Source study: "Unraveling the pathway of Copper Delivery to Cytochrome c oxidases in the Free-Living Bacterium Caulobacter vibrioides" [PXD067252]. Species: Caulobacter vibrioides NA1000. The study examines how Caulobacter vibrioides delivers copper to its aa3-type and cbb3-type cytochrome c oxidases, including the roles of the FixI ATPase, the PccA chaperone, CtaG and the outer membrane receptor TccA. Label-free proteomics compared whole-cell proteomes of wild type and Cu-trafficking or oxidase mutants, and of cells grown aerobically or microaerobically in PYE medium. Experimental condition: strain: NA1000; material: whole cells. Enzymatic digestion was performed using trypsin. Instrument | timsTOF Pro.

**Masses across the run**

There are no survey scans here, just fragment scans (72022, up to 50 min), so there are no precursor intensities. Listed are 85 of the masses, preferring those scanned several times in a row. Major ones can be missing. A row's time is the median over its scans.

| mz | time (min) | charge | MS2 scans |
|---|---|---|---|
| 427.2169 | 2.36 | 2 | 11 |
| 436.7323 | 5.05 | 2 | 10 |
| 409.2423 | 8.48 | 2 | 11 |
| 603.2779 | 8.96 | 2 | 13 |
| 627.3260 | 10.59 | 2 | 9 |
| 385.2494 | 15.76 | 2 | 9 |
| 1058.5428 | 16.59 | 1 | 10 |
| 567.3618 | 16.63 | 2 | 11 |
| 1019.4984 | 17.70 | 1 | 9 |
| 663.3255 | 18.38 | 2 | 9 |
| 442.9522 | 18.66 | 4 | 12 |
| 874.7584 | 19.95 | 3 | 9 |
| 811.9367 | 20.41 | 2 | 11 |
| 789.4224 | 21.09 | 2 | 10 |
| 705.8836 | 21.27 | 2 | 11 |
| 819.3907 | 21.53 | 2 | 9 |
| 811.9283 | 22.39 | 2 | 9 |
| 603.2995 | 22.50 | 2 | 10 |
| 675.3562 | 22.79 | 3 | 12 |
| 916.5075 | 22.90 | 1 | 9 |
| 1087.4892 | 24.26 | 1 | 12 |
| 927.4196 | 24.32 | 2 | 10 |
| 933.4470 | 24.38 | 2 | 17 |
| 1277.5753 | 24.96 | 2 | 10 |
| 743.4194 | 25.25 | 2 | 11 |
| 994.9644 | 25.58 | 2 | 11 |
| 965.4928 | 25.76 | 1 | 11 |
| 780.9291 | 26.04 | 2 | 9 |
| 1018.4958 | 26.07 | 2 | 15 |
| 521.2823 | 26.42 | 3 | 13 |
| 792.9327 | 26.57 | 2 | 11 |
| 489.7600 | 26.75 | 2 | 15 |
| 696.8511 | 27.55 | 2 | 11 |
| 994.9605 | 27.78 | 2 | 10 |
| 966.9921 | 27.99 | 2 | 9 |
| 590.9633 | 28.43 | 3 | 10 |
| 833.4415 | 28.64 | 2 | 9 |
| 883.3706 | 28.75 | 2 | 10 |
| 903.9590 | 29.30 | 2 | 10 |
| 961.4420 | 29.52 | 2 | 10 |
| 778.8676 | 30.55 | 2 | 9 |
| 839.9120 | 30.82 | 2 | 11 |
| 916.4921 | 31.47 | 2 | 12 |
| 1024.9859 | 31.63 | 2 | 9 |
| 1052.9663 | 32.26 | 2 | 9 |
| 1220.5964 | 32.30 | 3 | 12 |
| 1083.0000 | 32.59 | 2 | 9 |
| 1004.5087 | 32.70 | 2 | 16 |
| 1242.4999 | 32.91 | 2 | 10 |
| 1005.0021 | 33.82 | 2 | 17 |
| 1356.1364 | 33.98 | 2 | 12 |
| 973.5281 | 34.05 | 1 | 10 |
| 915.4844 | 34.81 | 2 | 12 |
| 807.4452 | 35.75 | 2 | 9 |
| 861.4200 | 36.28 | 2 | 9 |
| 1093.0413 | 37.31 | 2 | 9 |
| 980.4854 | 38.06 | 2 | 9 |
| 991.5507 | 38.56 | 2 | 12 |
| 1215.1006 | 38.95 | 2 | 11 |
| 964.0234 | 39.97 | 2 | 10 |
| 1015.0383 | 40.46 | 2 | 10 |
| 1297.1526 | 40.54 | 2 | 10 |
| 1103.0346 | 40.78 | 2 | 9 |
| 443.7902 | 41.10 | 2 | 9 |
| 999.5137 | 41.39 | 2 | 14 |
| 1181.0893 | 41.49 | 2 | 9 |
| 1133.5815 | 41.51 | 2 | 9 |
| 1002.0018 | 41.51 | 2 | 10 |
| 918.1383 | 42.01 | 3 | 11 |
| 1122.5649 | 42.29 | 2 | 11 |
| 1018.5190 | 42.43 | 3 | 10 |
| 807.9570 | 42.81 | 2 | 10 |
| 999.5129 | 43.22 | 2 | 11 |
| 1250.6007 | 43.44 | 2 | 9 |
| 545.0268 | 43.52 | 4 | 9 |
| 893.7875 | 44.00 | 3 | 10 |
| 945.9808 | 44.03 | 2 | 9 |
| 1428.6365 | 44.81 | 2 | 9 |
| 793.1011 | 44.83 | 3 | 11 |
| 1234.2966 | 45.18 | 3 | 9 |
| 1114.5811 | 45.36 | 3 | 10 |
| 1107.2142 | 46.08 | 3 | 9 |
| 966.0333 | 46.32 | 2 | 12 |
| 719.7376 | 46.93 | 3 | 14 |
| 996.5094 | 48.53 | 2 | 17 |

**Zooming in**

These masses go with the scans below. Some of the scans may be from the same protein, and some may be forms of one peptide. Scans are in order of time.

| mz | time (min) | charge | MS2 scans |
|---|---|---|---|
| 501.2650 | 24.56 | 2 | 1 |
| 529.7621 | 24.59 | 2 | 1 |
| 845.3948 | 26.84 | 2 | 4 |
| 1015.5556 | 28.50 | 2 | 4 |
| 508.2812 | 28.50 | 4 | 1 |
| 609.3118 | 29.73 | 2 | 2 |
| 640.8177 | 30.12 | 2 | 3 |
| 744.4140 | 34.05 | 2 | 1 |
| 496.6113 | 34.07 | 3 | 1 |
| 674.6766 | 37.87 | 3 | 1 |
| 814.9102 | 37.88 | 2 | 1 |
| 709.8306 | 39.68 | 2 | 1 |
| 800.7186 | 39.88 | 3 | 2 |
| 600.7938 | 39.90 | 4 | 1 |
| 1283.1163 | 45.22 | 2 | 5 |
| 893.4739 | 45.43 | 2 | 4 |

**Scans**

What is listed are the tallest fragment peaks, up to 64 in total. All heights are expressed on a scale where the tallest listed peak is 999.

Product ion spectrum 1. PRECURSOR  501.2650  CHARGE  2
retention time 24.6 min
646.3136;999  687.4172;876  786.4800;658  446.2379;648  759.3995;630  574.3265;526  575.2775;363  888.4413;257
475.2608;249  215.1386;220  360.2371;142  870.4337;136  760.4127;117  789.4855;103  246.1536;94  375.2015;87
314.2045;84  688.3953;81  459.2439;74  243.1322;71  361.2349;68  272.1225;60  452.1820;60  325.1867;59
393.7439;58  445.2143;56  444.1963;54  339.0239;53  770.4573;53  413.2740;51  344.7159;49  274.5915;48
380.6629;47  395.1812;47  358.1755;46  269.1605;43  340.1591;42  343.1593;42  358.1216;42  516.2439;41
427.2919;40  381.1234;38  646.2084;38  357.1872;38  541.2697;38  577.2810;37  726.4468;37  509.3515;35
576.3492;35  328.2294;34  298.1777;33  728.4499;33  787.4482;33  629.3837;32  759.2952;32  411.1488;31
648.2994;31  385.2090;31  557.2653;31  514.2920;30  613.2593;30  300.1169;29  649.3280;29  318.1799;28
Peptide call: LEIAEVDGR (0.99)
From: Penicillin-binding protein (CA606_03705, A0A290MHN8)
Explained peaks: {"646.3136": "y6", "446.2379": "y4", "759.3995": "y7", "575.2775": "y5", "888.4413": "y8", "215.1386": "a2", "870.4337": "y8-H2O", "243.1322": "b2", "272.1225": "int VDG", "557.2653": "y5-H2O"}
Probable co-eluting peptide: TLVLVDGKR/2 at m/z 500.81, with b3 314.2045, y3 360.2371, b4 427.2919, y4 475.2608, y5 574.3265, y6 687.4172, y7 786.4800

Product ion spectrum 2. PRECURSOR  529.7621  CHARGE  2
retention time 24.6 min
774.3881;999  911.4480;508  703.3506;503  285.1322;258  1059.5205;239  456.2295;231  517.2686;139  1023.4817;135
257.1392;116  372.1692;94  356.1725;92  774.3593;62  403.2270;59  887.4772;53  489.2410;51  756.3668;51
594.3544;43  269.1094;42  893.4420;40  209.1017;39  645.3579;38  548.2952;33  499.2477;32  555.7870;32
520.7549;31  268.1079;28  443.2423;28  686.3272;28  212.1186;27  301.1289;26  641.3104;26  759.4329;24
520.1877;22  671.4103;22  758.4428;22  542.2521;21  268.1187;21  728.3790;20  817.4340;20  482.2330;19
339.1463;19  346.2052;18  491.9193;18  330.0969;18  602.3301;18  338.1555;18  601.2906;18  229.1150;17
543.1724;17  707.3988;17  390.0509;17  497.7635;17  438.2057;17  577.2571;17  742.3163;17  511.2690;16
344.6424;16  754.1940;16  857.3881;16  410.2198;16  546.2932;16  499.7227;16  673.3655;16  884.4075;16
Peptide call: FHAWNVER (0.99)
From: M61 glycyl aminopeptidase (CCNA_02622, A0A0H3CCL1)
Explained peaks: {"774.3881": "y6", "911.4480": "y7", "703.3506": "y5", "285.1322": "b2", "456.2295": "y7++", "517.2686": "y4", "257.1392": "a2", "372.1692": "int AWN", "356.1725": "b3", "403.2270": "y3", "756.3668": "y6-H2O", "893.4420": "y7-H2O", "209.1017": "int HA", "520.7549": "prec-H2O++", "686.3272": "y5-NH3", "301.1289": "int WN", "542.2521": "b4", "338.1555": "b3-H2O", "884.4075": "b7"}

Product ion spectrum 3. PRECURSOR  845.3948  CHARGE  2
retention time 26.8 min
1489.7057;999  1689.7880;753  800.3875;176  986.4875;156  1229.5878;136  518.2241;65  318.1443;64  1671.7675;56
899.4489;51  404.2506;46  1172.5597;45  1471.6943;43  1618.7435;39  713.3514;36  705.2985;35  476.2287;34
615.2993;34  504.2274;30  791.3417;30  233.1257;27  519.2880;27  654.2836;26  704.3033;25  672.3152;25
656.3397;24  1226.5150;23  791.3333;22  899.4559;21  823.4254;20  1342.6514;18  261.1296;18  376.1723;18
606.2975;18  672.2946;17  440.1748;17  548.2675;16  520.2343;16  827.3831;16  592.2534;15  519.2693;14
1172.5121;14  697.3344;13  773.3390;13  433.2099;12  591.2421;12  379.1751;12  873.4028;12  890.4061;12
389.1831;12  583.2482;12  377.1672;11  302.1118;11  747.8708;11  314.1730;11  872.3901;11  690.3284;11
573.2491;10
Peptide call: AEPYGWSVSGHDGTVK (0.99)
From: M61 glycyl aminopeptidase (CCNA_02622, A0A0H3CCL1)
Explained peaks: {"1489.7057": "y14", "1689.7880": "prec", "800.3875": "y8", "986.4875": "y10", "1229.5878": "y12", "518.2241": "b5", "318.1443": "int PYG", "404.2506": "y4", "1172.5597": "y11", "1471.6943": "y14-H2O", "1618.7435": "y15", "713.3514": "y7", "615.2993": "y12++", "704.3033": "b6", "656.3397": "y6", "791.3333": "b7", "899.4559": "y9", "606.2975": "y12-H2O++", "890.4061": "b8", "872.3901": "b8-H2O"}

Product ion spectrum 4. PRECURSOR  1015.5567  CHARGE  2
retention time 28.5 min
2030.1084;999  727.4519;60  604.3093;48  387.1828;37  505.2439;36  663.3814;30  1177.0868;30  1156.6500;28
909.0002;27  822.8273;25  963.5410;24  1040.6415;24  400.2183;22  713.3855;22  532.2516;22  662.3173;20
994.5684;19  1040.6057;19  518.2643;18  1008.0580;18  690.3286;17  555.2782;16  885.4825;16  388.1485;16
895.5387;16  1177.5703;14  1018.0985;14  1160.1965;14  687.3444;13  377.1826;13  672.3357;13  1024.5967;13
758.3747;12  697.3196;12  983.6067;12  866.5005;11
Peptide call: NVYQVTAVDGAGKPLKVDR (0.90)
From: M61 glycyl aminopeptidase (CCNA_02622, A0A0H3CCL1)
Explained peaks: {"2030.1084": "prec", "727.4519": "y6", "604.3093": "b5", "505.2439": "b4", "663.3814": "y13++", "909.0002": "y17++", "1040.6057": "y10", "895.5387": "y8-NH3", "687.3444": "b6-H2O", "377.1826": "b3", "758.3747": "b7-H2O", "983.6067": "y9"}

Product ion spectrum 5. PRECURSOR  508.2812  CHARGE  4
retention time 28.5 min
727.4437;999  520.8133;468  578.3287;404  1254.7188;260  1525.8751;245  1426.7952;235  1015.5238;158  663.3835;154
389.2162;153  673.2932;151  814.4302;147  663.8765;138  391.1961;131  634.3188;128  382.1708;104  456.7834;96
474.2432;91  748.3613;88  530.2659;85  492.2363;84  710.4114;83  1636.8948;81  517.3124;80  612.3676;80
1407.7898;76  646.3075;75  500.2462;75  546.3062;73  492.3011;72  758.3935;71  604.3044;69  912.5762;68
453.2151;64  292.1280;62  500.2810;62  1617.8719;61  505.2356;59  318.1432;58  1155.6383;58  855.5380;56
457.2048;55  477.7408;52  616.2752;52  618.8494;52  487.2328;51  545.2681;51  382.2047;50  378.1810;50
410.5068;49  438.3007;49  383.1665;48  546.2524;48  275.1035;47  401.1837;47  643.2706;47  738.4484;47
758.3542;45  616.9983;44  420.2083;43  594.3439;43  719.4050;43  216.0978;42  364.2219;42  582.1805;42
The same neutral mass as scan 4, in a different charge state and at about the same time. Recurring here: that scan's b4, b5, y6 and y13++.
Peptide call: NVYQVTAVDGAGKPLKVDR (0.99)
From: M61 glycyl aminopeptidase (CCNA_02622, A0A0H3CCL1)
Explained peaks: {"727.4437": "y6", "520.8133": "y10++", "578.3287": "y11++", "1254.7188": "y12", "1525.8751": "y15", "1426.7952": "y14", "663.3835": "y13++", "389.2162": "y3", "391.1961": "int VYQ", "456.7834": "y8++", "710.4114": "y6-NH3", "1636.8948": "y16-NH3", "517.3124": "y4", "492.3011": "y9++", "758.3935": "b7-H2O", "604.3044": "b5", "912.5762": "y8", "292.1280": "int YQ", "500.2810": "y4-NH3", "505.2356": "b4", "1155.6383": "y11", "855.5380": "y7", "618.8494": "y12-H2O++", "487.2328": "b4-H2O", "364.2219": "y6++"}

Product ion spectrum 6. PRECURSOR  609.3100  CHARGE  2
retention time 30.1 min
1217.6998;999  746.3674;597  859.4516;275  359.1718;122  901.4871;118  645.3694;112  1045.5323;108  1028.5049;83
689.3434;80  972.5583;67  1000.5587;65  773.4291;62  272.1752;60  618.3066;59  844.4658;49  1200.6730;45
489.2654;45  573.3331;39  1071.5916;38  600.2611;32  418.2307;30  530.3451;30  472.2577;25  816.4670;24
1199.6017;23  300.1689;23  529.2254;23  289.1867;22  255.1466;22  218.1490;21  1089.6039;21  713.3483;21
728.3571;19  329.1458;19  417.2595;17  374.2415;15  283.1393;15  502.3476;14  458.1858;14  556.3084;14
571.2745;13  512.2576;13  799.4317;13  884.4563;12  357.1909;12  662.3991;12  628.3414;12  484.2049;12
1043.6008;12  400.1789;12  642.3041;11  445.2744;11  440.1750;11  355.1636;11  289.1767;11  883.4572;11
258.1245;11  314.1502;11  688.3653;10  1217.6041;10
Peptide call: TAWLGAEAEAAK (0.99)
From: M61 glycyl aminopeptidase (CCNA_02622, A0A0H3CCL1)
Explained peaks: {"746.3674": "y8", "859.4516": "y9", "359.1718": "b3", "1045.5323": "y10", "1028.5049": "y10-NH3", "689.3434": "y7", "272.1752": "int WL-CO", "618.3066": "y6", "489.2654": "y5", "418.2307": "y4", "472.2577": "b4", "300.1689": "int WL", "289.1867": "y3", "218.1490": "y2", "728.3571": "y8-H2O", "329.1458": "int GAEA", "357.1909": "int WLG", "258.1245": "int AW"}
Probable co-eluting peptide: RFLLDQAGVAK/2 at m/z 609.35, with y4 374.2415, b3 417.2595, y5 445.2744, b4 530.3451, y6 573.3331, b5 645.3694, y7 688.3653, b6 773.4291, b7 844.4658, b8 901.4871, b9 1000.5587, b10 1071.5916

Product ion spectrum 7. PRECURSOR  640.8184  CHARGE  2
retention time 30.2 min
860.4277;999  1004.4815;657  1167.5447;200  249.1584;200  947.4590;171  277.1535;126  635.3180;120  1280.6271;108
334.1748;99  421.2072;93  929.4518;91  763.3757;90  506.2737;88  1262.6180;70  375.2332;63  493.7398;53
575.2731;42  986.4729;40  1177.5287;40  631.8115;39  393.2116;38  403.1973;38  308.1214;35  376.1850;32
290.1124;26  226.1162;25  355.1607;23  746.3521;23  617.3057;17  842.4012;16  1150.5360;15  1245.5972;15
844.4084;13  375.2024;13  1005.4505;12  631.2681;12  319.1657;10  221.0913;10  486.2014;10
Peptide call: LYGSPQEMSLR (0.99)
From: M61 glycyl aminopeptidase (CCNA_02622, A0A0H3CCL1)
Explained peaks: {"860.4277": "y7", "1004.4815": "y9", "1167.5447": "y10", "249.1584": "a2", "947.4590": "y8", "277.1535": "b2", "635.3180": "y5", "1280.6271": "prec", "334.1748": "b3", "421.2072": "b4", "929.4518": "y8-H2O", "763.3757": "y6", "506.2737": "y4", "375.2332": "y3", "493.7398": "y9-H2O++", "575.2731": "y10-H2O++", "986.4729": "y9-H2O", "631.8115": "prec-H2O++", "393.2116": "a4", "403.1973": "b4-H2O", "308.1214": "int YGS", "290.1124": "int YGS-H2O", "226.1162": "int PQ", "355.1607": "int PQE", "746.3521": "y6-NH3", "617.3057": "y5-H2O", "221.0913": "int YG", "486.2014": "int PQEM"}

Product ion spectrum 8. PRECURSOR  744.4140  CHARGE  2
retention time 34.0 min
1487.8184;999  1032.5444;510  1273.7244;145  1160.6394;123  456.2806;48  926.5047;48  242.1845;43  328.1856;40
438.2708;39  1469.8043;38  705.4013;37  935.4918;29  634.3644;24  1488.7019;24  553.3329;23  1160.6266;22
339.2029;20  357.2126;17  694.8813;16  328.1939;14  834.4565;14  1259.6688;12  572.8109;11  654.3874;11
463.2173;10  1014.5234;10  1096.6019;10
Peptide call: VDLKPTEAQLAFR (0.99)
From: M61 glycyl aminopeptidase (CCNA_02622, A0A0H3CCL1)
Explained peaks: {"1487.8184": "prec", "1032.5444": "y9", "1273.7244": "y11", "1160.6394": "y10", "456.2806": "b4", "242.1845": "int LK", "328.1856": "b3", "438.2708": "b4-H2O", "705.4013": "y6", "935.4918": "y8", "634.3644": "y5", "553.3329": "b5", "357.2126": "int DLK", "694.8813": "y12++"}

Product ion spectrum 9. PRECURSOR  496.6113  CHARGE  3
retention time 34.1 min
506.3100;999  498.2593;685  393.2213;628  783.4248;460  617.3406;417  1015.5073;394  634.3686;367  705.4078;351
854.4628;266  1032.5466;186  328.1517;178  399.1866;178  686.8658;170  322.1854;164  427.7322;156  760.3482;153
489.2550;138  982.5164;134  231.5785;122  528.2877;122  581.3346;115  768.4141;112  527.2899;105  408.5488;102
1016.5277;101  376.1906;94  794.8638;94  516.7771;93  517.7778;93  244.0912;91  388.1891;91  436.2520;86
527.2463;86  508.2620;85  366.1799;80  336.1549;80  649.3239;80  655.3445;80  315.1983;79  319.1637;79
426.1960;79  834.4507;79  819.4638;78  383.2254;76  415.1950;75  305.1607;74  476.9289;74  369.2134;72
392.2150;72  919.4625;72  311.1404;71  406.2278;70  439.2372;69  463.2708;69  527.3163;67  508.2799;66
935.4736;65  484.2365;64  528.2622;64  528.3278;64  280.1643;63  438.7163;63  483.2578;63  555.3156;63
Same neutral mass as scan 8, at another charge and at about the same time. Shared peaks include that scan's y5, y6 and y9.
Peptide call: VDLKPTEAQLAFR (0.99)
From: M61 glycyl aminopeptidase (CCNA_02622, A0A0H3CCL1)
Explained peaks: {"506.3100": "y4", "393.2213": "y3", "783.4248": "b7", "617.3406": "y5-NH3", "1015.5073": "y9-NH3", "634.3686": "y5", "705.4078": "y6", "854.4628": "b8", "1032.5466": "y9", "328.1517": "int PTE", "399.1866": "int PTEA", "322.1854": "y2", "427.7322": "b8++", "982.5164": "b9", "376.1906": "y3-NH3", "516.7771": "y9++", "527.2463": "int PTEAQ", "508.2620": "y9-NH3++", "834.4507": "y7", "305.1607": "y2-NH3", "392.2150": "b7++", "483.2578": "b9-NH3++"}

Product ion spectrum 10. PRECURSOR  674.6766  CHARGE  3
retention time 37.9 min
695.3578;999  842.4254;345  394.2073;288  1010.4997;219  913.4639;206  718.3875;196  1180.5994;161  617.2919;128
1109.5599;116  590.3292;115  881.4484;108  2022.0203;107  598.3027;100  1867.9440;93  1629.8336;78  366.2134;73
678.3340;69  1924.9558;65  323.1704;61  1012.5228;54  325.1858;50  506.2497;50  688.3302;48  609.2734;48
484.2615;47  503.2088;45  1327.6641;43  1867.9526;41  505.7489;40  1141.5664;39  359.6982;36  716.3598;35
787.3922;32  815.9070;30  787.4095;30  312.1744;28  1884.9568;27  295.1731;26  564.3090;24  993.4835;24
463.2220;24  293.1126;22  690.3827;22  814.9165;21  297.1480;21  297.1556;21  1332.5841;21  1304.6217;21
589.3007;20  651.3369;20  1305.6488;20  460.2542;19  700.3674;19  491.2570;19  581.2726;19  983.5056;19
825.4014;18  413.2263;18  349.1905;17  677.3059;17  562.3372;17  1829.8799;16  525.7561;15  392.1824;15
Peptide call: PGPAAPVQYEVAFPNATHR (0.99)
From: M61 glycyl aminopeptidase (CCNA_02622, A0A0H3CCL1)
Explained peaks: {"695.3578": "y6", "842.4254": "y7", "394.2073": "b5", "1010.4997": "b10", "913.4639": "y8", "718.3875": "b8", "1180.5994": "b12", "617.2919": "int PVQYE", "1109.5599": "b11", "590.3292": "b7", "881.4484": "b9", "2022.0203": "prec", "598.3027": "y5", "1867.9440": "y17", "366.2134": "a5", "678.3340": "y6-NH3", "1924.9558": "y18", "323.1704": "b4", "1012.5228": "y9", "325.1858": "int PVQ", "484.2615": "y4", "1327.6641": "b13", "1141.5664": "y10", "716.3598": "int PVQYEV", "312.1744": "y2", "295.1731": "a4", "564.3090": "int PAAPVQ", "293.1126": "int YE", "814.9165": "y14++", "297.1556": "int GPAA", "1304.6217": "y11", "700.3674": "b8-H2O", "491.2570": "b6", "581.2726": "y5-NH3", "825.4014": "y7-NH3", "413.2263": "y3", "562.3372": "a7", "1829.8799": "b18-H2O", "392.1824": "int YEV"}

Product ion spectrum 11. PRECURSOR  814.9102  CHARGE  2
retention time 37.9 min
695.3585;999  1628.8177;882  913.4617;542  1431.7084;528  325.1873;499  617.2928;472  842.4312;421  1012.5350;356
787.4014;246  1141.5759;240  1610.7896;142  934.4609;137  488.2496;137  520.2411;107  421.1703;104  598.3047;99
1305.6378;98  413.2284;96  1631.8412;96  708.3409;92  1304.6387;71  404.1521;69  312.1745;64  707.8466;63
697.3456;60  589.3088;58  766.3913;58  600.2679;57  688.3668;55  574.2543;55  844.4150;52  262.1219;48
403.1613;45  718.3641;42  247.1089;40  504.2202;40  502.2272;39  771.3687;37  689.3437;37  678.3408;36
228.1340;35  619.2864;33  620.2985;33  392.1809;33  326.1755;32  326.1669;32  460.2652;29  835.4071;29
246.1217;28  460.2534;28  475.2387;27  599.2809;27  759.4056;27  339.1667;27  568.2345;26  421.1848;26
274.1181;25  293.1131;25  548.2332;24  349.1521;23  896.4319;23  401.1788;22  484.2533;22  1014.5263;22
Relative to scan 10, the neutral mass is about 393.20 Da lighter. The peaks in common include that scan's y3, y5, y6, y7, y8, y9, y10 and y11. Shifted by that mass: scan 10's b8 to 325.1873 (b3 here), b9 to 488.2496 (b4 here), b10 to 617.2928 (b5 here), b12 to 787.4014 (b7 here), b13 to 934.4609 (b8 here).
Peptide call: PVQYEVAFPNATHR (0.99)
From: M61 glycyl aminopeptidase (CCNA_02622, A0A0H3CCL1)
Explained peaks: {"695.3585": "y6", "1628.8177": "prec", "913.4617": "y8", "325.1873": "b3", "617.2928": "b5", "842.4312": "y7", "1012.5350": "y9", "787.4014": "b7", "1141.5759": "y10", "934.4609": "b8", "488.2496": "b4", "520.2411": "int VQYE", "421.1703": "int QYE", "598.3047": "y5", "1305.6378": "y11 M+1", "413.2284": "y3", "708.3409": "y12-NH3++", "1304.6387": "y11", "312.1745": "y2", "707.8466": "y12-H2O++", "766.3913": "y13++", "600.2679": "b5-NH3", "403.1613": "int QYE-H2O", "678.3408": "y6-NH3", "228.1340": "int VQ", "392.1809": "int YEV", "460.2534": "a4", "599.2809": "b5-H2O", "759.4056": "a7", "293.1131": "int YE", "896.4319": "y8-NH3"}

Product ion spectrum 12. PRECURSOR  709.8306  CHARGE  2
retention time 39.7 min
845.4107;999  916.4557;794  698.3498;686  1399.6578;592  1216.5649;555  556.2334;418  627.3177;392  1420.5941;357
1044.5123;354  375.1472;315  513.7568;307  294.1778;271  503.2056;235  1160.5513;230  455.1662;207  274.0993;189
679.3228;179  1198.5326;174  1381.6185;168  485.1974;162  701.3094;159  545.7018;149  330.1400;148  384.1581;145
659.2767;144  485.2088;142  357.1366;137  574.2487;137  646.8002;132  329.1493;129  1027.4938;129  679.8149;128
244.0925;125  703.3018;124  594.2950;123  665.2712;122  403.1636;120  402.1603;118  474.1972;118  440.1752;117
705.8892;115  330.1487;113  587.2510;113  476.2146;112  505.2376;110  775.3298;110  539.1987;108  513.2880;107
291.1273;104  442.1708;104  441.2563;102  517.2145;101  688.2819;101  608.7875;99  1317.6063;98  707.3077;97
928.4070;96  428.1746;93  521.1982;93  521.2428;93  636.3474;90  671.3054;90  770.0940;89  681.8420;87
Peptide call: TTGDQAFADAFFK (0.99)
From: M61 glycyl aminopeptidase (CCNA_02622, A0A0H3CCL1)
Explained peaks: {"845.4107": "y7", "916.4557": "y8", "698.3498": "y6", "1216.5649": "y11", "556.2334": "b6-H2O", "627.3177": "y5", "1044.5123": "y9", "375.1472": "b4", "513.7568": "y9-H2O++", "294.1778": "y2", "503.2056": "b5", "1198.5326": "y11-H2O", "485.1974": "b5-H2O", "701.3094": "prec-NH3++", "357.1366": "b4-H2O", "574.2487": "b6", "1027.4938": "y9-NH3", "244.0925": "int DQ", "703.3018": "b7-H2O", "402.1603": "int TGDQ", "775.3298": "b8-NH3", "441.2563": "y3", "608.7875": "y11++", "1317.6063": "y12"}

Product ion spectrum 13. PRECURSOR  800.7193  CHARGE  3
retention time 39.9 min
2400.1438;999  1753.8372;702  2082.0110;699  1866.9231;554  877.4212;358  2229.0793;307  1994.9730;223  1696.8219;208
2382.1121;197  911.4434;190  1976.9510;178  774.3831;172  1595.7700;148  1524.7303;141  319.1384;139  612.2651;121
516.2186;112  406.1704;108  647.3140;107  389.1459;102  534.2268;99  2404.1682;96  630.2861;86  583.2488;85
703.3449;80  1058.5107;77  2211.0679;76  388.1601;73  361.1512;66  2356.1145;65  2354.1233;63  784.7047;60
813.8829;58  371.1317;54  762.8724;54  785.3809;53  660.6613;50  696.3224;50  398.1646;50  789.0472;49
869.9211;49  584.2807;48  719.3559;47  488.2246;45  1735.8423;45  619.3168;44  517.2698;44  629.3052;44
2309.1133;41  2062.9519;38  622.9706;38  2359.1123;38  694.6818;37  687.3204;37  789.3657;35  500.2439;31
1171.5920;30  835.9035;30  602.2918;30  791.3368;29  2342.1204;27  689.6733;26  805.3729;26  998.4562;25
Relative to scan 2, the neutral mass is about 1341.63 Da heavier. Recurring here: that scan's y4, y5, y6 and y7.
Peptide call: GNFSQLGTASHELFHAWNVER (0.99)
From: M61 glycyl aminopeptidase (CCNA_02622, A0A0H3CCL1)
Explained peaks: {"2400.1438": "prec", "1753.8372": "y15", "2082.0110": "y18", "1866.9231": "y16", "877.4212": "y15++", "2229.0793": "y19", "1994.9730": "y17", "1696.8219": "y14", "911.4434": "y7", "1976.9510": "y17-H2O", "774.3831": "y6", "1595.7700": "y13", "1524.7303": "y12", "319.1384": "b3", "516.2186": "b5-H2O", "406.1704": "b4", "647.3140": "b6", "389.1459": "b4-NH3", "534.2268": "b5", "630.2861": "b6-NH3", "703.3449": "y5", "1058.5107": "y8", "2211.0679": "y19-H2O", "388.1601": "b4-H2O", "813.8829": "b15++", "762.8724": "y12++", "719.3559": "y11++", "1735.8423": "y15-H2O", "619.3168": "a6", "517.2698": "y4", "629.3052": "b6-H2O", "500.2439": "y4-NH3", "1171.5920": "y9", "805.3729": "b8"}

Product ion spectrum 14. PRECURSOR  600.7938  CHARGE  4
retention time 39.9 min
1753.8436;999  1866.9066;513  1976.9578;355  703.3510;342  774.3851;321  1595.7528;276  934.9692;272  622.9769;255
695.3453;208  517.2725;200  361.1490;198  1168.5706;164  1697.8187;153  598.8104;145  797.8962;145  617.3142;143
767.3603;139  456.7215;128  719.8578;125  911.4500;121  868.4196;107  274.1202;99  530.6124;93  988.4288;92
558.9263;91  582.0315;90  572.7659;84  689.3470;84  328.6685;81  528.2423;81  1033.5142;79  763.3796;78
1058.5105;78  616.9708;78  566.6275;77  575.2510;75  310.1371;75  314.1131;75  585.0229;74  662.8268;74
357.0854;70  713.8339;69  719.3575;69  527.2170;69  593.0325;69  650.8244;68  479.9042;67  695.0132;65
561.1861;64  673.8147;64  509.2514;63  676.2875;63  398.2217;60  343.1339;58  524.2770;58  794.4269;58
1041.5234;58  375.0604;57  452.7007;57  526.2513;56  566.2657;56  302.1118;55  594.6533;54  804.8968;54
The same neutral mass as scan 13, in a different charge state and at about the same time. Recurring here: that scan's y5, y6, y7, y8, y11++, y13, y15 and y16.
Peptide call: GNFSQLGTASHELFHAWNVER (0.99)
From: M61 glycyl aminopeptidase (CCNA_02622, A0A0H3CCL1)
Explained peaks: {"1753.8436": "y15", "1866.9066": "y16", "1976.9578": "y17-H2O", "703.3510": "y5", "774.3851": "y6", "1595.7528": "y13", "622.9769": "y16+++", "517.2725": "y4", "1697.8187": "b16", "911.4500": "y7", "868.4196": "y15-H2O++", "1058.5105": "y8", "662.8268": "b13-H2O++", "719.3575": "y11++", "650.8244": "y10++", "479.9042": "y11+++", "1041.5234": "y18++", "302.1118": "b3-NH3", "804.8968": "b15-H2O++"}

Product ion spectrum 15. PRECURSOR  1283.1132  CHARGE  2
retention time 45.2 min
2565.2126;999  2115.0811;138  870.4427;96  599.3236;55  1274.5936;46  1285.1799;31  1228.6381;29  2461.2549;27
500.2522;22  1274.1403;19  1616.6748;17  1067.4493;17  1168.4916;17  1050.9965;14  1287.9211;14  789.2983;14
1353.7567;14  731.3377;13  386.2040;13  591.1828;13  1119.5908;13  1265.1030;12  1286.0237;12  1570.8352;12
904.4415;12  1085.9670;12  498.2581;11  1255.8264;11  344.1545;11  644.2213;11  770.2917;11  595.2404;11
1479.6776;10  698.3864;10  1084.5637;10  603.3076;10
Peptide call: AGQSSMDEFLTGLSGTLN[Deamidated]GVVNGPGR (0.85)
From: M61 glycyl aminopeptidase (CCNA_02622, A0A0H3CCL1)
Explained peaks: {"2565.2126": "prec", "870.4427": "y9", "599.3236": "y6", "1274.5936": "prec-NH3++", "1228.6381": "y13", "500.2522": "y5", "344.1545": "b4", "698.3864": "y7", "1084.5637": "y11"}

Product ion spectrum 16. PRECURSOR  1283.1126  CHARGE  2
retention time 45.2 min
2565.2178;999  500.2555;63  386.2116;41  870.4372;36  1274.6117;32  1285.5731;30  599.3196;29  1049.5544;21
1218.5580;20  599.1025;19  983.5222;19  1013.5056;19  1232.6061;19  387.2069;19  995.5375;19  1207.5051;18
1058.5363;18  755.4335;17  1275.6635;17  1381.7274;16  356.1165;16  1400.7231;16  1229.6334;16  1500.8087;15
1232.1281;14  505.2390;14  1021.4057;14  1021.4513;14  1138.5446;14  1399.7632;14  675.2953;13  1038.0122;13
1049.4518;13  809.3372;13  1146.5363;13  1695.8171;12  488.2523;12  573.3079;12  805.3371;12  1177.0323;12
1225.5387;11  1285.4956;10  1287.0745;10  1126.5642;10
The same precursor as scan 15 and at about the same time. Shared peaks include that scan's y5, y6 and y9.
Peptide call: AGQSSMDEFLTGLSGTLN[Deamidated]GVVNGPGR (0.60)
From: M61 glycyl aminopeptidase (CCNA_02622, A0A0H3CCL1), if the peptide is right
Explained peaks: {"2565.2178": "prec", "500.2555": "y5", "386.2116": "y4", "870.4372": "y9", "599.3196": "y6", "983.5222": "y10", "1146.5363": "y23-NH3++"}

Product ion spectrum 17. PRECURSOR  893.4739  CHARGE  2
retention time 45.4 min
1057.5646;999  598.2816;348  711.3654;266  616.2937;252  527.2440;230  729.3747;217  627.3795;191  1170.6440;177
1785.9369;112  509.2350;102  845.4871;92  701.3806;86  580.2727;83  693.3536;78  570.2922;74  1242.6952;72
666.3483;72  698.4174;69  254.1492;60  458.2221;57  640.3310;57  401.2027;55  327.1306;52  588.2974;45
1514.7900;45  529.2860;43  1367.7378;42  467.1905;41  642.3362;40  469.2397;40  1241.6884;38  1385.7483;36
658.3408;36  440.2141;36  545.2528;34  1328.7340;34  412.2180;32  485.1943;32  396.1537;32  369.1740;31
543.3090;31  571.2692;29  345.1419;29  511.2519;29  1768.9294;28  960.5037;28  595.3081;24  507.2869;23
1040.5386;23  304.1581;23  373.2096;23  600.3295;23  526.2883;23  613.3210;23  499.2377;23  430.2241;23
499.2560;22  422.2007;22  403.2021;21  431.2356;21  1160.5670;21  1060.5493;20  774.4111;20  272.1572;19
Peptide call: ASIEGSALPDFAPLLER (0.99)
From: M61 glycyl aminopeptidase (CCNA_02622, A0A0H3CCL1)
Explained peaks: {"1057.5646": "y9", "598.2816": "b7-H2O", "711.3654": "b8-H2O", "616.2937": "b7", "527.2440": "b6-H2O", "729.3747": "b8", "627.3795": "y5", "1170.6440": "y10", "1785.9369": "prec", "845.4871": "y7", "701.3806": "a8", "698.4174": "y6", "254.1492": "b3-H2O", "458.2221": "b5", "401.2027": "b4", "588.2974": "a7", "1514.7900": "y14", "529.2860": "y9++", "1367.7378": "y13-H2O", "1241.6884": "y11", "1385.7483": "y13", "440.2141": "b5-H2O", "545.2528": "b6", "1328.7340": "y12", "345.1419": "int EGSA", "960.5037": "y8", "1040.5386": "y9-NH3", "304.1581": "y2", "373.2096": "a4", "272.1572": "b3"}

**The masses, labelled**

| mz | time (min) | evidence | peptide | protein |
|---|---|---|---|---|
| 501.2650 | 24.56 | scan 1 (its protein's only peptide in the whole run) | LEIAEVDGR | Penicillin-binding protein (A0A290MHN8) (rests on one peptide) |
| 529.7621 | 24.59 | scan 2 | FHAWNVER | M61 glycyl aminopeptidase (A0A0H3CCL1) |
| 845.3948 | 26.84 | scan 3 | AEPYGWSVSGHDGTVK | M61 glycyl aminopeptidase (A0A0H3CCL1) |
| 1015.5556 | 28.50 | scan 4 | NVYQVTAVDGAGKPLKVDR | M61 glycyl aminopeptidase (A0A0H3CCL1) |
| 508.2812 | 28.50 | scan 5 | NVYQVTAVDGAGKPLKVDR | M61 glycyl aminopeptidase (A0A0H3CCL1) |
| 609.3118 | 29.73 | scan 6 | TAWLGAEAEAAK | M61 glycyl aminopeptidase (A0A0H3CCL1) |
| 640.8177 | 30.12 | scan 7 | LYGSPQEMSLR | M61 glycyl aminopeptidase (A0A0H3CCL1) |
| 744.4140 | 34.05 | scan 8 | VDLKPTEAQLAFR | M61 glycyl aminopeptidase (A0A0H3CCL1) |
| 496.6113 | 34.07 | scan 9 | VDLKPTEAQLAFR | M61 glycyl aminopeptidase (A0A0H3CCL1) |
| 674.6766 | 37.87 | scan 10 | PGPAAPVQYEVAFPNATHR | M61 glycyl aminopeptidase (A0A0H3CCL1) |
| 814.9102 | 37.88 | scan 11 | PVQYEVAFPNATHR | M61 glycyl aminopeptidase (A0A0H3CCL1) |
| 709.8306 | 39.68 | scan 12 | TTGDQAFADAFFK | M61 glycyl aminopeptidase (A0A0H3CCL1) |
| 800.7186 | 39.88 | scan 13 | GNFSQLGTASHELFHAWNVER | M61 glycyl aminopeptidase (A0A0H3CCL1) |
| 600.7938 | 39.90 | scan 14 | GNFSQLGTASHELFHAWNVER | M61 glycyl aminopeptidase (A0A0H3CCL1) |
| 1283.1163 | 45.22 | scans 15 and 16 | AGQSSMDEFLTGLSGTLN[Deamidated]GVVNGPGR | M61 glycyl aminopeptidase (A0A0H3CCL1) |
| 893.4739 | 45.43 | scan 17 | ASIEGSALPDFAPLLER | M61 glycyl aminopeptidase (A0A0H3CCL1) |

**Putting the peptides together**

- Scans 2, 3, 4, 5, 6, 7, 8, 9, 10, 11, 12, 13, 14, 15 and 17: 12 peptides of M61 glycyl aminopeptidase (CCNA_02622, A0A0H3CCL1). These scans cover residues 24-42, 78-112, 288-308, 346-382, 457-486 and 594-618 of its 618 residues. Scan 16 may belong here too.